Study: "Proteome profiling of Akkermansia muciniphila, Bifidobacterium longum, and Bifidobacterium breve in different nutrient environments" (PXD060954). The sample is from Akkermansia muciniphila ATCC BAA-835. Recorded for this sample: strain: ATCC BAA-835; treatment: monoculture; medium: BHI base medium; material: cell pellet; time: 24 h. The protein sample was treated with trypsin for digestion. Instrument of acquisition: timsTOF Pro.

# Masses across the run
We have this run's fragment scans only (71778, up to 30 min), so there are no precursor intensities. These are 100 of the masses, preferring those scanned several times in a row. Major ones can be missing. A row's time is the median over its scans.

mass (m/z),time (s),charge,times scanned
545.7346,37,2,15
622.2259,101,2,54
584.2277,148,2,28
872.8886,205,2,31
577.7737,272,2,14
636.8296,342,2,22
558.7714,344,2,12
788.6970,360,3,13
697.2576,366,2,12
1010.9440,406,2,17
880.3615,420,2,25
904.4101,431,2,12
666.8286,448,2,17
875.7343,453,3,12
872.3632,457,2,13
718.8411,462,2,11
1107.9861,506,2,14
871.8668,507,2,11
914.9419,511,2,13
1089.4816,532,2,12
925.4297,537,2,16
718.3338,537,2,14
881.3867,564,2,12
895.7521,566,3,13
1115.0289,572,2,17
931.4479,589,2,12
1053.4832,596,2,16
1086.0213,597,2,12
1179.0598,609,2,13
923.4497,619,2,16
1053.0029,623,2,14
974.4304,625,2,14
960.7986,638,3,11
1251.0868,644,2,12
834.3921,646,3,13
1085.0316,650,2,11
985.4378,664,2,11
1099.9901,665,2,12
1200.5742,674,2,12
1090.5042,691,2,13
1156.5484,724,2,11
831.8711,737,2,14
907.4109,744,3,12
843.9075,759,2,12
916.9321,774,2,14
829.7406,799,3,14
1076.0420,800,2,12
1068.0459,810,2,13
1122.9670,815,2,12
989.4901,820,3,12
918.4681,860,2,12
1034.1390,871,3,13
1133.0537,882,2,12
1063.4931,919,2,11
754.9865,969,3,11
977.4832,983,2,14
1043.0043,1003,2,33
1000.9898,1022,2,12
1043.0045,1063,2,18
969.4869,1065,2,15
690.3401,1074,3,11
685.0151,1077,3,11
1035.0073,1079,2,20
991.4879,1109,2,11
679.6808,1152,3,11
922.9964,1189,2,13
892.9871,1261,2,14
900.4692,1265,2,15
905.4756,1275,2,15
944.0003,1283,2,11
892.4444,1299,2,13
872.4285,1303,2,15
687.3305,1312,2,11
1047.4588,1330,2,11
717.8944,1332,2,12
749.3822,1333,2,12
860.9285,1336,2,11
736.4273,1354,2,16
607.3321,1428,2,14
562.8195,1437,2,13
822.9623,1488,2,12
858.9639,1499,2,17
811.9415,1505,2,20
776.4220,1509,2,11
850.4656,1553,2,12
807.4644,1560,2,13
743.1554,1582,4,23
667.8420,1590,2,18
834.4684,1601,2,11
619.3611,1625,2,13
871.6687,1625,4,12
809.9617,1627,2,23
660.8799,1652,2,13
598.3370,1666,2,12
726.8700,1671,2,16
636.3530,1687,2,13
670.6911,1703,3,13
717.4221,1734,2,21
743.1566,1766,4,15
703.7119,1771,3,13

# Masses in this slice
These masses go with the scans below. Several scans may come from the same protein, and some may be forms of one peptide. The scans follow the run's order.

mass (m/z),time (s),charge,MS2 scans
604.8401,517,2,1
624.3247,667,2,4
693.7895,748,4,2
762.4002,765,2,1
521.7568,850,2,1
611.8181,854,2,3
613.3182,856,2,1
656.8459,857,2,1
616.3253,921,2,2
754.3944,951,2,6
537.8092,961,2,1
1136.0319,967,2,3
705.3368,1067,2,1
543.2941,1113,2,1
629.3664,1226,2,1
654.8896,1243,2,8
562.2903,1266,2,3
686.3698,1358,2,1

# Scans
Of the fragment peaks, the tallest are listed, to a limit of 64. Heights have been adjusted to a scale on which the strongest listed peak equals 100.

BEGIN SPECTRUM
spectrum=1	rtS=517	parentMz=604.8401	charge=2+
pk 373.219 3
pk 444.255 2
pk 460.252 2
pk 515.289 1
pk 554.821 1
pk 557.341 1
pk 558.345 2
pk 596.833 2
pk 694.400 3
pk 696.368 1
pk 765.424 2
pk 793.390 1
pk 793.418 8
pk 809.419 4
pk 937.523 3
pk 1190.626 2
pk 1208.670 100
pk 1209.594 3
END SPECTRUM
Matches:
1) TGLKDHLAPTR (prob. 0.99)
Marked peaks: y3+ +PTR 373.219, y4+ +A 444.255, y5+ +L 557.341, y6+ +H 694.400, y7+ +D 809.419, y8+ +K 937.523, b7+ 765.424, p+ 1208.670

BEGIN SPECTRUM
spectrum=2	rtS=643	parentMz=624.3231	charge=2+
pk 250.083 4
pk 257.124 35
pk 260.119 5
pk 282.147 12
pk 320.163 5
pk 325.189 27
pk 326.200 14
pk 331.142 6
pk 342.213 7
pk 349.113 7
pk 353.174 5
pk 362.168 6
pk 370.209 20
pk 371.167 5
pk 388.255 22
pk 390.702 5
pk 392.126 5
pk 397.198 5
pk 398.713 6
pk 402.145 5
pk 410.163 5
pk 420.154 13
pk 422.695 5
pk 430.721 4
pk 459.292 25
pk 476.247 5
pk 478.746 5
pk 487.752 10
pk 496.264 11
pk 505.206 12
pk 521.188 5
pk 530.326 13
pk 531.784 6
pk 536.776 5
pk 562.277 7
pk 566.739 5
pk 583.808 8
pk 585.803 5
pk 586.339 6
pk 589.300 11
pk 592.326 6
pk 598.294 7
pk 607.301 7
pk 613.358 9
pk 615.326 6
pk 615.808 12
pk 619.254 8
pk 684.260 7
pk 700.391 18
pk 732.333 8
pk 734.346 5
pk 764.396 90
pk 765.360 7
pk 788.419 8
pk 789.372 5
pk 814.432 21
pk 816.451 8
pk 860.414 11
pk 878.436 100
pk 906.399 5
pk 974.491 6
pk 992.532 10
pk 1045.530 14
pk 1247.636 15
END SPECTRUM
Matches:
1) ANALNSM(ox)AAQIK (prob. 0.99)
Marked peaks: y3+ +QIK 388.255, y4+ +A 459.292, y5+ +A 530.326, y7+ +SM(ox) 764.396, y8+ +N 878.436, y9++ +L 496.264, y10++ +A 531.784, b3+ +ANA 257.124, b4+ +L 370.209, y8-H2O++ 430.721, y9-NH3+ 974.491, y9-NH3++ 487.752, y10-NH3+ 1045.530, a4+ 342.213, p-CH4SO++ 592.326, p-NH3++ 615.808, p+ 1247.636, int(NSM(ox)A) 420.154

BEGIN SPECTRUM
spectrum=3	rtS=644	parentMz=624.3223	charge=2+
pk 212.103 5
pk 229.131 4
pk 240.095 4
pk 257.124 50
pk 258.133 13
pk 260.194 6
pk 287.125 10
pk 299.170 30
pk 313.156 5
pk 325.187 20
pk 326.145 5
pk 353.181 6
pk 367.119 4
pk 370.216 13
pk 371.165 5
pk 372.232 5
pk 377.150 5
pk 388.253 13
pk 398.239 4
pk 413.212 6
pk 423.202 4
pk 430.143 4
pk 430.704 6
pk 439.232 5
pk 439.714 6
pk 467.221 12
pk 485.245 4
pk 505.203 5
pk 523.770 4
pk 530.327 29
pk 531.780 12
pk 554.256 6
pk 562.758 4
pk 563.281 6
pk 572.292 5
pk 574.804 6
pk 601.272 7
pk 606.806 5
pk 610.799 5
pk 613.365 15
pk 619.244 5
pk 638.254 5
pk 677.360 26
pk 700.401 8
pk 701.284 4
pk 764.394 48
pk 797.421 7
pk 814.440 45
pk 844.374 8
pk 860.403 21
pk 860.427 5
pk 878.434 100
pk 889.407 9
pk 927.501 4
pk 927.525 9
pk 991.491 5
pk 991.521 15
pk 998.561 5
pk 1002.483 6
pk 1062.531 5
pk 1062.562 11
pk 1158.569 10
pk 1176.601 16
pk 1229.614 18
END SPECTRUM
The same precursor as scan 2 and at about the same time. Shared peaks include that scan's b3+, y3+, y5+, y7+, y8+ and y10++.
Matches:
1) ANALNSM(ox)AAQIK (prob. 0.99)
Marked peaks: y2+ +IK 260.194, y3+ +Q 388.253, y5+ +AA 530.327, y6+ +M(ox) 677.360, y7+ +S 764.394, y8+ +N 878.434, y9+ +L 991.521, y10+ +A 1062.562, y10++ 531.780, y11+ +N 1176.601, b3+ +ANA 257.124, b9+ 860.403, y6-CH4SO+ 613.365, y7-CH4SO+ 700.401, y8-CH4SO+ 814.440, y8-H2O+ 860.427, y9-CH4SO+ 927.525, y10-CH4SO+ 998.561, b3-NH3+ 240.095, b4-NH3+ 353.181, b5-NH3+ 467.221, b6-NH3+ 554.256, b7-NH3+ 701.284, a3+ 229.131, int(NAL) 299.170, int(SM(ox)AA) 377.150, int(NALN) 413.212

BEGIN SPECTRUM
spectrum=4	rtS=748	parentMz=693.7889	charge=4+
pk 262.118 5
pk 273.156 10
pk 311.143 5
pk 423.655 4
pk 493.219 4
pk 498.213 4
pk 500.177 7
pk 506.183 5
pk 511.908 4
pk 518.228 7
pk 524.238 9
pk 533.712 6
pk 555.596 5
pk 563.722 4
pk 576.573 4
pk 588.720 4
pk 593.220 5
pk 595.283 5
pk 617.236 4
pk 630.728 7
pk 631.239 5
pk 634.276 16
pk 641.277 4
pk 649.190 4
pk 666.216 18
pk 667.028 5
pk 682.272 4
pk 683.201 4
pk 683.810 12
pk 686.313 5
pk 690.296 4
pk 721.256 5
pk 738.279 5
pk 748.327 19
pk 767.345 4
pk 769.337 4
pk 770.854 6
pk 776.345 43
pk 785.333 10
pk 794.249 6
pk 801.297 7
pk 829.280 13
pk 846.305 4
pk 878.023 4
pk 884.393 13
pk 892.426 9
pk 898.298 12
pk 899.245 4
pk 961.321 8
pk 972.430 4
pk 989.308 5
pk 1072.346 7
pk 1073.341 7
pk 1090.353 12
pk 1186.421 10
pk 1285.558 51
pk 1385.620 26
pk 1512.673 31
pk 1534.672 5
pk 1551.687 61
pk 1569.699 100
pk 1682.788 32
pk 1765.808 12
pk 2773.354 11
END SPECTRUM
Matches: unassigned

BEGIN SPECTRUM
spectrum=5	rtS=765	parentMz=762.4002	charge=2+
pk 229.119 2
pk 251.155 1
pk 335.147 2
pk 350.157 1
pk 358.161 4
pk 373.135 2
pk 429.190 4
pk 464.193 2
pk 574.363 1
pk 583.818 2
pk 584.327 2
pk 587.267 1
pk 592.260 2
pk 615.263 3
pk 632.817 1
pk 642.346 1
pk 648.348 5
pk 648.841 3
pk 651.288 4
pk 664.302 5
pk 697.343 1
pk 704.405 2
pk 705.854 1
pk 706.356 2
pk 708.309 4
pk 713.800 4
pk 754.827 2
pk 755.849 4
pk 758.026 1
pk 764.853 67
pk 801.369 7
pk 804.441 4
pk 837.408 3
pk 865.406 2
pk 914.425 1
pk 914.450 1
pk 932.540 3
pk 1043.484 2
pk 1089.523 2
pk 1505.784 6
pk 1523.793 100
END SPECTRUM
Matches:
1) LDEAYKTENSLIK (prob. 0.90)
Marked peaks: y5+ 574.363, y7+ +TE 804.441, y8+ +K 932.540, y10++ +AY 583.818, y11++ +E 648.348, y12++ +D 705.854, b2+ +LD 229.119, b3+ +E 358.161, b4+ +A 429.190, b5+ +Y 592.260, b11++ 632.817, y12-NH3++ 697.343, p+ 1523.793, y12++ isotope 706.356

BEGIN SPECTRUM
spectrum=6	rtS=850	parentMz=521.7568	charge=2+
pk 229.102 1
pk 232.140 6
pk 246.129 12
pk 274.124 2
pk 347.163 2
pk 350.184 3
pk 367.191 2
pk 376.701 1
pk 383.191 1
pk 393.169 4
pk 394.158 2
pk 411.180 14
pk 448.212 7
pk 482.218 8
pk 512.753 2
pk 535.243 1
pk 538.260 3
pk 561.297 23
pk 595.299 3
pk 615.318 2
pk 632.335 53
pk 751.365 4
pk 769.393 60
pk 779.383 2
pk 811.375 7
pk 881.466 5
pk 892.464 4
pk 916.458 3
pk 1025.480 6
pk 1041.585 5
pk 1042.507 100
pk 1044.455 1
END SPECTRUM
Matches: not identified

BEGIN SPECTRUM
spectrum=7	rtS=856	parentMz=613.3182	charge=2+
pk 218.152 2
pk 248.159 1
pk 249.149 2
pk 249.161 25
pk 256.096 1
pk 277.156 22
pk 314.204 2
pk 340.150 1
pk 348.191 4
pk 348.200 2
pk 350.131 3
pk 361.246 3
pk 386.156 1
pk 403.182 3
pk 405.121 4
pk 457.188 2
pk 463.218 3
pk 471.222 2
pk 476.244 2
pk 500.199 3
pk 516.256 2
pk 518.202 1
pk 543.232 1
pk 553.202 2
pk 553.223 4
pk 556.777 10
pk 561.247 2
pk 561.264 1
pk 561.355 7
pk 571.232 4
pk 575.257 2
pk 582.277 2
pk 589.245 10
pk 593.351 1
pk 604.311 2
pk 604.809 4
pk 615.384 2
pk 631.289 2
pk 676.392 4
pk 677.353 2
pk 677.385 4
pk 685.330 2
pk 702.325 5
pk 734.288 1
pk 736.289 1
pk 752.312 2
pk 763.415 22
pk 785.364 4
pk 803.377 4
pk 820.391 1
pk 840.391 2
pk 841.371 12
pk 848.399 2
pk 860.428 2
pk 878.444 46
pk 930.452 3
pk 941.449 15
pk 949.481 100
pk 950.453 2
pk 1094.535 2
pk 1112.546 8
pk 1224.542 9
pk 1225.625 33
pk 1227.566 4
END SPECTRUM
Matches:
1) LYADSDSLITK (prob. 0.99)
Marked peaks: y2+ +TK 248.159, y3+ +I 361.246, y5+ +SL 561.355, y6+ +D 676.392, y7+ +S 763.415, y8+ +D 878.444, y9+ +A 949.481, y10+ +Y 1112.546, y10++ 556.777, b2+ +LY 277.156, b3+ +A 348.191, b4+ +D 463.218, b7+ +SDS 752.312, y8-H2O+ 860.428, y10-H2O+ 1094.535, b7-H2O+ 734.288, a2+ 249.161, p-H2O++ 604.311, p-NH3++ 604.809, p+ 1225.625, int(YAD) 350.131, int(SDSL) 403.182, int(DSDS) 405.121

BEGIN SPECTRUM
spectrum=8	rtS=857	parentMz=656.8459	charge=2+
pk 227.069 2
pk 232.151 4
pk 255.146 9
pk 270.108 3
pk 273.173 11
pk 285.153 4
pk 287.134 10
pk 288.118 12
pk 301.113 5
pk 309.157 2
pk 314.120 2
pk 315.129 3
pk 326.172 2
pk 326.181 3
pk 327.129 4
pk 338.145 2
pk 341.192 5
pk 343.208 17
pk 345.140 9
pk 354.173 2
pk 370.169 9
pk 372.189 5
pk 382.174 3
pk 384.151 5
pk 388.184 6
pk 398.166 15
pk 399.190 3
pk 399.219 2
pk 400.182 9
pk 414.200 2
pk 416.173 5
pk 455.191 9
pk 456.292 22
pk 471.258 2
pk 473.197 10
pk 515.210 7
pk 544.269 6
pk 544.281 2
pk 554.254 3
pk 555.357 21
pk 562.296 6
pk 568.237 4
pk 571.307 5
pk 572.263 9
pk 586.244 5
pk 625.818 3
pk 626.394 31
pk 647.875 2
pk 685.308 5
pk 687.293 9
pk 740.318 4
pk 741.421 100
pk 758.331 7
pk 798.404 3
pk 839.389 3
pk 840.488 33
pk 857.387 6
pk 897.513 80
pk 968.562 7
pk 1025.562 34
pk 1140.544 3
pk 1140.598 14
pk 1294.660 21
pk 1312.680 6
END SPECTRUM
Matches:
1) TADGAGVDAVIAPR (prob. 0.99)
Marked peaks: y3+ +APR 343.208, y4+ +I 456.292, y5+ +V 555.357, y6+ +A 626.394, y7+ +D 741.421, y8+ +V 840.488, y9+ +G 897.513, y10+ +A 968.562, y11+ +G 1025.562, y12+ +D 1140.598, b3+ +TAD 288.118, b4+ +G 345.140, b5+ +A 416.173, b6+ +G 473.197, b7+ +V 572.263, b8+ +D 687.293, b9+ +A 758.331, b10+ +V 857.387, y2-NH3+ 255.146, y3-NH3+ 326.181, y12-NH3++ 562.296, b3-H2O+ 270.108, b4-H2O+ 327.129, b5-H2O+ 398.166, b6-H2O+ 455.191, b7-H2O+ 554.254, b9-H2O+ 740.318, b10-H2O+ 839.389, a7+ 544.269, p+ 1312.680, int(GAGV) 285.153, int(DGAG) 301.113, int(ADGA) 315.129

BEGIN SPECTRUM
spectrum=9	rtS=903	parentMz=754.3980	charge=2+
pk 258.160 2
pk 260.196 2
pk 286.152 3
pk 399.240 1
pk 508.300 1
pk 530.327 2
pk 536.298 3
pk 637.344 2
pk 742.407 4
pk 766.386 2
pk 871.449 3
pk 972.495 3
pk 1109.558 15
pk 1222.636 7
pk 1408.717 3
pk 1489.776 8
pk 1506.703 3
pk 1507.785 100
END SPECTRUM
Matches:
1) VWLHTEPDNGVLK (prob. 0.99)
Marked peaks: y2+ +LK 260.196, y5+ +NGV 530.327, y7+ +PD 742.407, y8+ +E 871.449, y9+ +T 972.495, y10+ +H 1109.558, y11+ +L 1222.636, y12+ +W 1408.717, b2+ +VW 286.152, b3+ +L 399.240, b4+ +H 536.298, b5+ +T 637.344, b6+ +E 766.386, a2+ 258.160, a4+ 508.300, p+ 1507.785

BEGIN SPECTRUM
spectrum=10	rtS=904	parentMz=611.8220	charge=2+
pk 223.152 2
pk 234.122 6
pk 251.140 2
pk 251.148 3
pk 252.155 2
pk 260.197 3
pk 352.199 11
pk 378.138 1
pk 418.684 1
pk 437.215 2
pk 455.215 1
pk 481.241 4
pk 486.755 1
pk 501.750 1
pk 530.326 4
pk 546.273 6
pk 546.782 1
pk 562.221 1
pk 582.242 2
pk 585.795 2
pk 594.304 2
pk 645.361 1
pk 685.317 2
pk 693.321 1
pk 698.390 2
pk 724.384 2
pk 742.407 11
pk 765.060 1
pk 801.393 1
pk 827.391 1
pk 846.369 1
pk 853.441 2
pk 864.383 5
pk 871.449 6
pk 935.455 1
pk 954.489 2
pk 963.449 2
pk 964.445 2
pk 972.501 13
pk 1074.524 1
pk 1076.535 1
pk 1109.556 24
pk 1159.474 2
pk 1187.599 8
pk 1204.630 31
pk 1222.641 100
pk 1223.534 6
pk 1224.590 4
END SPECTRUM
Against scan 9, this peptide measures about 285.15 Da lighter. Recurring here: that scan's y2+, y5+, y7+, y8+, y9+ and y10+. Shifted by that mass: scan 9's b4+ to 251.148 (b2+ here), b5+ to 352.199 (b3+ here), b6+ to 481.241 (b4+ here).
Matches:
1) LHTEPDNGVLK (prob. 0.99)
Marked peaks: y2+ +LK 260.197, y5+ +NGV 530.326, y6+ +D 645.361, y7+ +P 742.407, y8+ +E 871.449, y9+ +T 972.501, y9++ 486.755, y10+ +H 1109.556, b2+ +LH 251.148, b3+ +T 352.199, b4+ +E 481.241, b6+ +PD 693.321, b8+ +NG 864.383, b9+ +V 963.449, b10+ +L 1076.535, y8-H2O+ 853.441, y9-H2O+ 954.489, y10-H2O++ 546.273, b8-H2O+ 846.369, a2+ 223.152, a9+ 935.455, p+ 1222.641

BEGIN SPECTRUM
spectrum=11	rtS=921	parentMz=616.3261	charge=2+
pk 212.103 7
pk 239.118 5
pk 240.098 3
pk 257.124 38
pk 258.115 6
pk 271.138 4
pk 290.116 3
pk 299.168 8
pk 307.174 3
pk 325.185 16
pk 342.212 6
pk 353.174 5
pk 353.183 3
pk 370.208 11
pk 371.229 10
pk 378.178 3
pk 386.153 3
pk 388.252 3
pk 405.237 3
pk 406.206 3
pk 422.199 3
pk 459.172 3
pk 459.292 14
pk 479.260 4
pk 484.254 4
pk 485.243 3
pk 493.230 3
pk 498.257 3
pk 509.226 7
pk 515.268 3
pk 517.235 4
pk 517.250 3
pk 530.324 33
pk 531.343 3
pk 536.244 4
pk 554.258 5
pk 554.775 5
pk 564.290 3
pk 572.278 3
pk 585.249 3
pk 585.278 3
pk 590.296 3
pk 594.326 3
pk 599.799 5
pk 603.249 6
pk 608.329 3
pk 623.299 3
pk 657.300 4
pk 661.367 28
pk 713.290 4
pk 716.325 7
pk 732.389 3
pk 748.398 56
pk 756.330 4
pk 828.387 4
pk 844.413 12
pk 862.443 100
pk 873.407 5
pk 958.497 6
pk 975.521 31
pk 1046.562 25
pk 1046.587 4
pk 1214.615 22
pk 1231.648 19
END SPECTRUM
Against scan 3, the neutral mass is about 15.99 Da lighter. The peaks in common include that scan's b3+, y3+ and y5+. Moved by the same mass: that scan's y6+ to 661.367, y7+ to 748.398, y8+ to 862.443, y9+ to 975.521, y10+ to 1046.562.
Matches:
1) ANALNSMAAQIK (prob. 0.99)
Marked peaks: y3+ +QIK 388.252, y4+ +A 459.292, y5+ +A 530.324, y6+ +M 661.367, y7+ +S 748.398, y8+ +N 862.443, y9+ +L 975.521, y10+ +A 1046.562, b3+ +ANA 257.124, b4+ +L 370.208, b5+ +N 484.254, y3-NH3+ 371.229, y9-NH3+ 958.497, y9-H2O++ 479.260, y10-NH3++ 515.268, b3-NH3+ 240.098, b4-NH3+ 353.183, b6-NH3+ 554.258, b8-NH3+ 756.330, a4+ 342.212, p+ 1231.648, int(AAQ) 271.138, int(SMA) 290.116, int(NAL) 299.168

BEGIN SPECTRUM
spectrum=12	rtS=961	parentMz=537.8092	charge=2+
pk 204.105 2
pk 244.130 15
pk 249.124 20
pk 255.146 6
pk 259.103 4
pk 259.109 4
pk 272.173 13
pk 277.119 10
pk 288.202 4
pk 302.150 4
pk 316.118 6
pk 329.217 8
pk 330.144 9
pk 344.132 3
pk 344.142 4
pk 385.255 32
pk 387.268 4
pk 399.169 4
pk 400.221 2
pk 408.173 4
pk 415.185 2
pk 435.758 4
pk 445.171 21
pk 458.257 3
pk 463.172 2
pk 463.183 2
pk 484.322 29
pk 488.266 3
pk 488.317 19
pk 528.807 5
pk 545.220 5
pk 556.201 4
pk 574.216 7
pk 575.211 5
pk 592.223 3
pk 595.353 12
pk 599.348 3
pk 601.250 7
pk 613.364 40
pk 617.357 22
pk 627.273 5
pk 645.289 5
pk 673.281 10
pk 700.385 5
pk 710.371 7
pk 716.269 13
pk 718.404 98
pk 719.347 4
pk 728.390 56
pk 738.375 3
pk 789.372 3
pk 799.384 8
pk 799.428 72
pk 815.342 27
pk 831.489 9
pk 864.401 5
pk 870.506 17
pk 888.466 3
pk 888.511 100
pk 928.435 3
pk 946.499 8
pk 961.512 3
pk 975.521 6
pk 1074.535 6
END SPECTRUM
Matches:
1) SVGITETVLR (prob. 0.99)
Marked peaks: y2+ +LR 288.202, y3+ +V 387.268, y4+ +T 488.317, y5+ +E 617.357, y6+ +T 718.404, y7+ +I 831.489, y8+ +G 888.511, b3+ +SVG 244.130, b5+ +IT 458.257, y5-H2O+ 599.348, y6-H2O+ 700.385, y8-H2O+ 870.506, y8-H2O++ 435.758, p-H2O++ 528.807
Another precursor seems to contribute: EFADEVLPR/2 at m/z 538.27, with b2+ 277.119, y3+ 385.255, b4+ 463.183, y4+ 484.322, b5+ 592.223, y5+ 613.364, y6+ 728.390, y7+ 799.428, y8+ 946.499

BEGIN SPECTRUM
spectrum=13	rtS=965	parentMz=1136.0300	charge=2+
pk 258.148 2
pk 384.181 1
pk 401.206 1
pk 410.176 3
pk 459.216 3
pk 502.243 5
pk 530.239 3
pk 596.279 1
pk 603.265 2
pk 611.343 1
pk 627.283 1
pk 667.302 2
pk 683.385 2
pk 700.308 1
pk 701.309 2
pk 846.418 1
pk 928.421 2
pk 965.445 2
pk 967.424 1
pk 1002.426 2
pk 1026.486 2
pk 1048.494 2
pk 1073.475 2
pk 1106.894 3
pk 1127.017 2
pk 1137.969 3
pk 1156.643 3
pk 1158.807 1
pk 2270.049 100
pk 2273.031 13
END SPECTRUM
Matches: unidentified

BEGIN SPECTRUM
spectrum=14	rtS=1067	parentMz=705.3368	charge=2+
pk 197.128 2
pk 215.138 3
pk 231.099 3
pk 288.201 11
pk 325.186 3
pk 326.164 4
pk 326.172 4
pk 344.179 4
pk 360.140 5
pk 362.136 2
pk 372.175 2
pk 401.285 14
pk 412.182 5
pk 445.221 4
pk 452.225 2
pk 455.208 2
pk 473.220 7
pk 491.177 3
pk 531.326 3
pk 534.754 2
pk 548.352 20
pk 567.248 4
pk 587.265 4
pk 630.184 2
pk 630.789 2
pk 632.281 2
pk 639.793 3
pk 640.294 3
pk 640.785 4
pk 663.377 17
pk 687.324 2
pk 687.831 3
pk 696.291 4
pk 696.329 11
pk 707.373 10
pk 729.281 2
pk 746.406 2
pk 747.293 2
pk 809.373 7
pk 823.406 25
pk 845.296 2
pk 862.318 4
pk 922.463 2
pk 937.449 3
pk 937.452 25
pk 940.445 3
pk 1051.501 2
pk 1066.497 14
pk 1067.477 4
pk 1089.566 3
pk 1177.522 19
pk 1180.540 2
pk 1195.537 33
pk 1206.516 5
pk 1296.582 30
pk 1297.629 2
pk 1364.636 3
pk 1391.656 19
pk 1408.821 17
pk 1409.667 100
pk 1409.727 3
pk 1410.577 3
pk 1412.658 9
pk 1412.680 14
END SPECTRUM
Matches:
1) LTEENC(cam)DFLLR (prob. 0.99)
Marked peaks: y2+ +LR 288.201, y3+ +L 401.285, y4+ +F 548.352, y5+ +D 663.377, y6+ +C(cam) 823.406, y7+ +N 937.452, y8+ +E 1066.497, y9+ +E 1195.537, y10+ +T 1296.582, b2+ +LT 215.138, b3+ +E 344.179, b4+ +E 473.220, b5+ +N 587.265, b6+ +C(cam) 747.293, b7+ +D 862.318, y4-NH3+ 531.326, y9-H2O+ 1177.522, y10-H2O++ 639.793, b2-H2O+ 197.128, b3-H2O+ 326.172, b4-H2O+ 455.208, b6-H2O+ 729.281, b7-NH3+ 845.296, p-H2O++ 696.329, p+ 1409.667, int(TEE) 360.140, y10-H2O++ isotope 640.294

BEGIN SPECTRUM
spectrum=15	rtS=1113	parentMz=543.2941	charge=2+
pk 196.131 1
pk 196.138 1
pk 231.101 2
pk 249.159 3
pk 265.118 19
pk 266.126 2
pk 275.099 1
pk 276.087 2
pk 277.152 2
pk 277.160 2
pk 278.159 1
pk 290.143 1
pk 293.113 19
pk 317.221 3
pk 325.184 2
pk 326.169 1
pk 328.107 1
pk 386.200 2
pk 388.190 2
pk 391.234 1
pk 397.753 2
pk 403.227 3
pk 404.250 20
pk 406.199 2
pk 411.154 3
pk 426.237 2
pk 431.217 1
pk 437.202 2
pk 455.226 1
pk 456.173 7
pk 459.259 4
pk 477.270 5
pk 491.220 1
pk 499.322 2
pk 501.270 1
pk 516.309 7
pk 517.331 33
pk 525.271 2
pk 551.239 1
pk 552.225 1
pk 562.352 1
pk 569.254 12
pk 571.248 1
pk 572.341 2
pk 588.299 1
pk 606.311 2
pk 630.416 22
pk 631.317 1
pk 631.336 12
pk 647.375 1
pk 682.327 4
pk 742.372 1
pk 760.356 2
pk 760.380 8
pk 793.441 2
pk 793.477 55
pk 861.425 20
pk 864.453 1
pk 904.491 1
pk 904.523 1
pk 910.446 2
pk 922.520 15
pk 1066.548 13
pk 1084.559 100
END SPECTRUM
Matches:
1) YEYIISLGK (prob. 0.99)
Marked peaks: y4+ 404.250, y5+ +I 517.331, y6+ +I 630.416, y7+ +Y 793.477, y8+ +E 922.520, b2+ +YE 293.113, b3+ +Y 456.173, b4+ +I 569.254, y5-H2O+ 499.322, b2-H2O+ 275.099, b7-H2O+ 864.453, a2+ 265.118, int(YI-CO) 249.159, int(YI) 277.152, int(YIIS) 477.270

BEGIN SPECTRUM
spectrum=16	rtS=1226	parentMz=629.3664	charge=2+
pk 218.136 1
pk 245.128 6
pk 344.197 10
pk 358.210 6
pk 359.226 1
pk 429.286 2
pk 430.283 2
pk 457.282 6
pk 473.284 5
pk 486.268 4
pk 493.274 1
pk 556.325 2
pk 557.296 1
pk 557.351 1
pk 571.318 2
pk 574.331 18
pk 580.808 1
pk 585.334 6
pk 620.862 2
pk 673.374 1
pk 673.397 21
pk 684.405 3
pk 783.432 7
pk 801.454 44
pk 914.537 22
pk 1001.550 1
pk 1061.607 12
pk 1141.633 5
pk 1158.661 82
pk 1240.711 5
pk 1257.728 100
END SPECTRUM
Matches:
1) VPFIQVTNLAR (prob. 0.99)
Marked peaks: y4+ 473.284, y5+ +T 574.331, y6+ +V 673.397, y7+ +Q 801.454, y8+ +I 914.537, y9+ +F 1061.607, y10+ +P 1158.661, b3+ +VPF 344.197, b4+ +I 457.282, b5+ +Q 585.334, b6+ +V 684.405, y5-H2O+ 556.325, y5-NH3+ 557.296, y10-NH3+ 1141.633, y10-NH3++ 571.318, a4+ 429.286, p-NH3++ 620.862, p+ 1257.728, int(PF) 245.128, int(PFI) 358.210, int(PFIQ) 486.268

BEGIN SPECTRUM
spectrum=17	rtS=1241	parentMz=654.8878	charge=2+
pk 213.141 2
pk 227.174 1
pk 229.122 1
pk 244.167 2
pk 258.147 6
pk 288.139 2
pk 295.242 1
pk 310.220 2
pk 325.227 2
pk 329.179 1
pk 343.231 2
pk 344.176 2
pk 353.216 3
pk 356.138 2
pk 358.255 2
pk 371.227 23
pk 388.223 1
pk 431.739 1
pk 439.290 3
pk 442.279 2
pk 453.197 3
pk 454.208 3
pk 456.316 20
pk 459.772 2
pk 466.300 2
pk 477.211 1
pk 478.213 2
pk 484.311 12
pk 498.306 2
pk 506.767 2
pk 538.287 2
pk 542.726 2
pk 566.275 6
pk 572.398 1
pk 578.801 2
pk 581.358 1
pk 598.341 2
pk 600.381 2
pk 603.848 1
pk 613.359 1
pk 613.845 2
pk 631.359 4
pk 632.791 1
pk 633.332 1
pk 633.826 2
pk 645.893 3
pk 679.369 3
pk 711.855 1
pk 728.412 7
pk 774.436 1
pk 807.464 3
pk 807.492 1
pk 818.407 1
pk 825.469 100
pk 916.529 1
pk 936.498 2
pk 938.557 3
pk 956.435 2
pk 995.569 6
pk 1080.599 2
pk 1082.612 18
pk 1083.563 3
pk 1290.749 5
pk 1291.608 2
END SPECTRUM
Matches:
1) LLSGLPPEEILK (prob. 0.99)
Marked peaks: y5+ 631.359, y6+ +P 728.412, y7+ +P 825.469, y8+ +L 938.557, y9+ +G 995.569, y10+ +S 1082.612, y11++ +L 598.341, b2+ +LL 227.174, b4+ +SG 371.227, b5+ +L 484.311, b6+ +P 581.358, b8+ +PE 807.464, b9+ +E 936.498, y5-H2O+ 613.359, b4-H2O+ 353.216, b5-H2O+ 466.300, a4+ 343.231, a5+ 456.316, p-H2O++ 645.893, int(PPEE) 453.197, int(PPEEI) 566.275

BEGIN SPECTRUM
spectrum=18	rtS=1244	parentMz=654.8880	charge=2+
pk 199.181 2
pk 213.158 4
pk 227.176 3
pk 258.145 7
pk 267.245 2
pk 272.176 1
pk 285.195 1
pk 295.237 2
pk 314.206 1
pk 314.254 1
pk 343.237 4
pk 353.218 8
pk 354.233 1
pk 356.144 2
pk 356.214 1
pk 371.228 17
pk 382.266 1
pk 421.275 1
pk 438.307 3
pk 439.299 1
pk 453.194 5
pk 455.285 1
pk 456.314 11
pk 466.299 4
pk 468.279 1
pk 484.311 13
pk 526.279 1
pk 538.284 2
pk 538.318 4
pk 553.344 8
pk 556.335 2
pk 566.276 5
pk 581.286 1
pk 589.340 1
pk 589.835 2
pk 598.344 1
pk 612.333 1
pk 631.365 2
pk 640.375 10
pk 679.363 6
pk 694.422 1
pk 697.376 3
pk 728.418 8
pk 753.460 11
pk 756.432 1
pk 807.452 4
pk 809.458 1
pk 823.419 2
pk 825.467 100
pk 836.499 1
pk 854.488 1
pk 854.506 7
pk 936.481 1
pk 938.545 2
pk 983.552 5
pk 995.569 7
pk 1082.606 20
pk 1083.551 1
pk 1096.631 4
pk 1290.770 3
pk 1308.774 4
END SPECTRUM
The same precursor as scan 17 and at about the same time. The peaks in common include that scan's b8+, y5+, y6+, y7+, y8+, y9+, y10+ and y11++.
Matches:
1) LLSGLPPEEILK (prob. 0.99)
Marked peaks: y5+ 631.365, y6+ +P 728.418, y7+ +P 825.467, y8+ +L 938.545, y9+ +G 995.569, y10+ +S 1082.606, y11++ +L 598.344, b2+ +LL 227.176, b3+ +S 314.206, b4+ +G 371.228, b5+ +L 484.311, b8+ +PPE 807.452, y11-H2O++ 589.340, y11-NH3++ 589.835, b4-H2O+ 353.218, b5-H2O+ 466.299, a2+ 199.181, a5+ 456.314, p+ 1308.774, int(LSG) 258.145, int(PEE) 356.144, int(PPEE) 453.194, int(PPEEI) 566.276, int(PPEEIL) 679.363
Another precursor seems to contribute: VILETLSPLAPR/2 at m/z 654.89, with b2+ 213.158, b4+ 455.285, y5+ 553.344, b5+ 556.335, y6+ 640.375, y7+ 753.460, y8+ 854.506, y9+ 983.552, y10+ 1096.631

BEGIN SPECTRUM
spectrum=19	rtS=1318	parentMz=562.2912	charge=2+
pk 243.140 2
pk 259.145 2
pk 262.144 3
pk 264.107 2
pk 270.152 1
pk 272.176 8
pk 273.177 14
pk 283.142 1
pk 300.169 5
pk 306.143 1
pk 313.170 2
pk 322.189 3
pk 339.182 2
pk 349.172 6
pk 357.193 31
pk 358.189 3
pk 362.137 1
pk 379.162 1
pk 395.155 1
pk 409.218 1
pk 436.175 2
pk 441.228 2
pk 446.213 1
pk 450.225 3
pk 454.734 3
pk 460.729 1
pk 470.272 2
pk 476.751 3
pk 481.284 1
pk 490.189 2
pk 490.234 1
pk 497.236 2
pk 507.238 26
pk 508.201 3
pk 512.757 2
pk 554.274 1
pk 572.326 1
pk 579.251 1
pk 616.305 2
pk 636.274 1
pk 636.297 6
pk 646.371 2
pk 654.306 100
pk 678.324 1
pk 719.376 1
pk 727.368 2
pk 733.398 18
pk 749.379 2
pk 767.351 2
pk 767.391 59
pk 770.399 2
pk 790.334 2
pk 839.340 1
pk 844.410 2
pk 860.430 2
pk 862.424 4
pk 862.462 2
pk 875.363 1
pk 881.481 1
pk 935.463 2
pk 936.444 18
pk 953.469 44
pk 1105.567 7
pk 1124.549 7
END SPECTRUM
Matches:
1) GIWIFGTSDK (prob. 0.99)
Marked peaks: y2+ +DK 262.144, y3+ +S 349.172, y4+ +T 450.225, y5+ +G 507.238, y6+ +F 654.306, y7+ +I 767.391, y8+ +W 953.469, b3+ +GIW 357.193, b4+ +I 470.272, b8+ 862.462, y6-H2O+ 636.297, y7-H2O+ 749.379, y8-H2O+ 935.463, y8-NH3+ 936.444, b3-H2O+ 339.182, int(IW-CO) 272.176, int(IW) 300.169, int(FGT) 306.143

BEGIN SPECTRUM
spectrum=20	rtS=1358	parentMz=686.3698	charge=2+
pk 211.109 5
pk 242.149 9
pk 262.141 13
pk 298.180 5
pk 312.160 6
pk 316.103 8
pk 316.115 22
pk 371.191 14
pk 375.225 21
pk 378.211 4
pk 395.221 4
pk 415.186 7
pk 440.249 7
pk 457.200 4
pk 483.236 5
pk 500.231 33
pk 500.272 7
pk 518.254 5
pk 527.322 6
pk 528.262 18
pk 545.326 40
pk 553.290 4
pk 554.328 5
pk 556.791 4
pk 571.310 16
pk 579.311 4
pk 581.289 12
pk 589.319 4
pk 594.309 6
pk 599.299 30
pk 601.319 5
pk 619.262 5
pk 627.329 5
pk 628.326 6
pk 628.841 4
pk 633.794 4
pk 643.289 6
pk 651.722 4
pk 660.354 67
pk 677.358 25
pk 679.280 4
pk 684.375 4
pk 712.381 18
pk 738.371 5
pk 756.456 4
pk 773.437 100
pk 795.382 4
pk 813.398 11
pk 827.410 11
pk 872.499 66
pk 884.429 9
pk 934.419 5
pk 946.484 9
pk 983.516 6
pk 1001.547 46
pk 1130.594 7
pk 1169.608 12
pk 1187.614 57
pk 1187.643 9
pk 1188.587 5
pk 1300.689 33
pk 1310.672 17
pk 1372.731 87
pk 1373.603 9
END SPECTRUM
Matches:
1) ALGEEVLDGILDK (prob. 0.99)
Marked peaks: y2+ +DK 262.141, y3+ +L 375.225, y5+ +GI 545.326, y6+ +D 660.354, y7+ +L 773.437, y8+ +V 872.499, y9+ +E 1001.547, y10+ +E 1130.594, y11+ +G 1187.614, y11++ 594.309, y12+ +L 1300.689, b3+ +ALG 242.149, b4+ +E 371.191, b5+ +E 500.231, b6+ +V 599.299, b7+ +L 712.381, b8+ +D 827.410, b9+ +G 884.429, y5-H2O+ 527.322, y10-H2O++ 556.791, y11-H2O+ 1169.608, b6-H2O+ 581.289, a6+ 571.310, p-H2O++ 677.358, int(GEE) 316.115

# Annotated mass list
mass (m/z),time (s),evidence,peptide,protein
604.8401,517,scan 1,TGLKDHLAPTR,Fe-S metabolism associated SufE (B2UML5)
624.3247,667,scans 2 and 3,ANALNSM(ox)AAQIK,Fe-S metabolism associated SufE (B2UML5)
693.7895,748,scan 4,unknown,-
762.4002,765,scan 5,LDEAYKTENSLIK,Fe-S metabolism associated SufE (B2UML5)
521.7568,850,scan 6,unknown,-
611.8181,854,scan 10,LHTEPDNGVLK,Fe-S metabolism associated SufE (B2UML5)
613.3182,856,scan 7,LYADSDSLITK,Fe-S metabolism associated SufE (B2UML5)
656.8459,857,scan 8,TADGAGVDAVIAPR,"RNA methyltransferase, TrmH family, group 3 (B2UR21)"
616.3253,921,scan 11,ANALNSMAAQIK,Fe-S metabolism associated SufE (B2UML5)
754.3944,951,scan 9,VWLHTEPDNGVLK,Fe-S metabolism associated SufE (B2UML5)
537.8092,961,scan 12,SVGITETVLR,"RNA methyltransferase, TrmH family, group 3 (B2UR21)"
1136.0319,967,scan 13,unknown,-
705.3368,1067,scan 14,LTEENC(cam)DFLLR,"RNA methyltransferase, TrmH family, group 3 (B2UR21)"
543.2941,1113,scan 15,YEYIISLGK,Fe-S metabolism associated SufE (B2UML5)
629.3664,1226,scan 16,VPFIQVTNLAR,"RNA methyltransferase, TrmH family, group 3 (B2UR21)"
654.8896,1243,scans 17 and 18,LLSGLPPEEILK,Fe-S metabolism associated SufE (B2UML5)
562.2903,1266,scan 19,GIWIFGTSDK,"RNA methyltransferase, TrmH family, group 3 (B2UR21)"
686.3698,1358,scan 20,ALGEEVLDGILDK,"RNA methyltransferase, TrmH family, group 3 (B2UR21)"

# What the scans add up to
- Scans 1, 2, 3, 5, 7, 9, 10, 11, 15, 17 and 18: 8 peptides of Fe-S metabolism associated SufE (Amuc_1753, B2UML5). These scans cover residues 24-32, 37-49, 55-78, 87-98 and 107-129 of its 139 residues.
- Scans 8, 12, 14, 16, 19 and 20: 6 peptides of RNA methyltransferase, TrmH family, group 3 (Amuc_1080, B2UR21). These scans cover residues 29-41, 65-78, 81-90, 99-109, 118-127 and 155-165 of its 193 residues.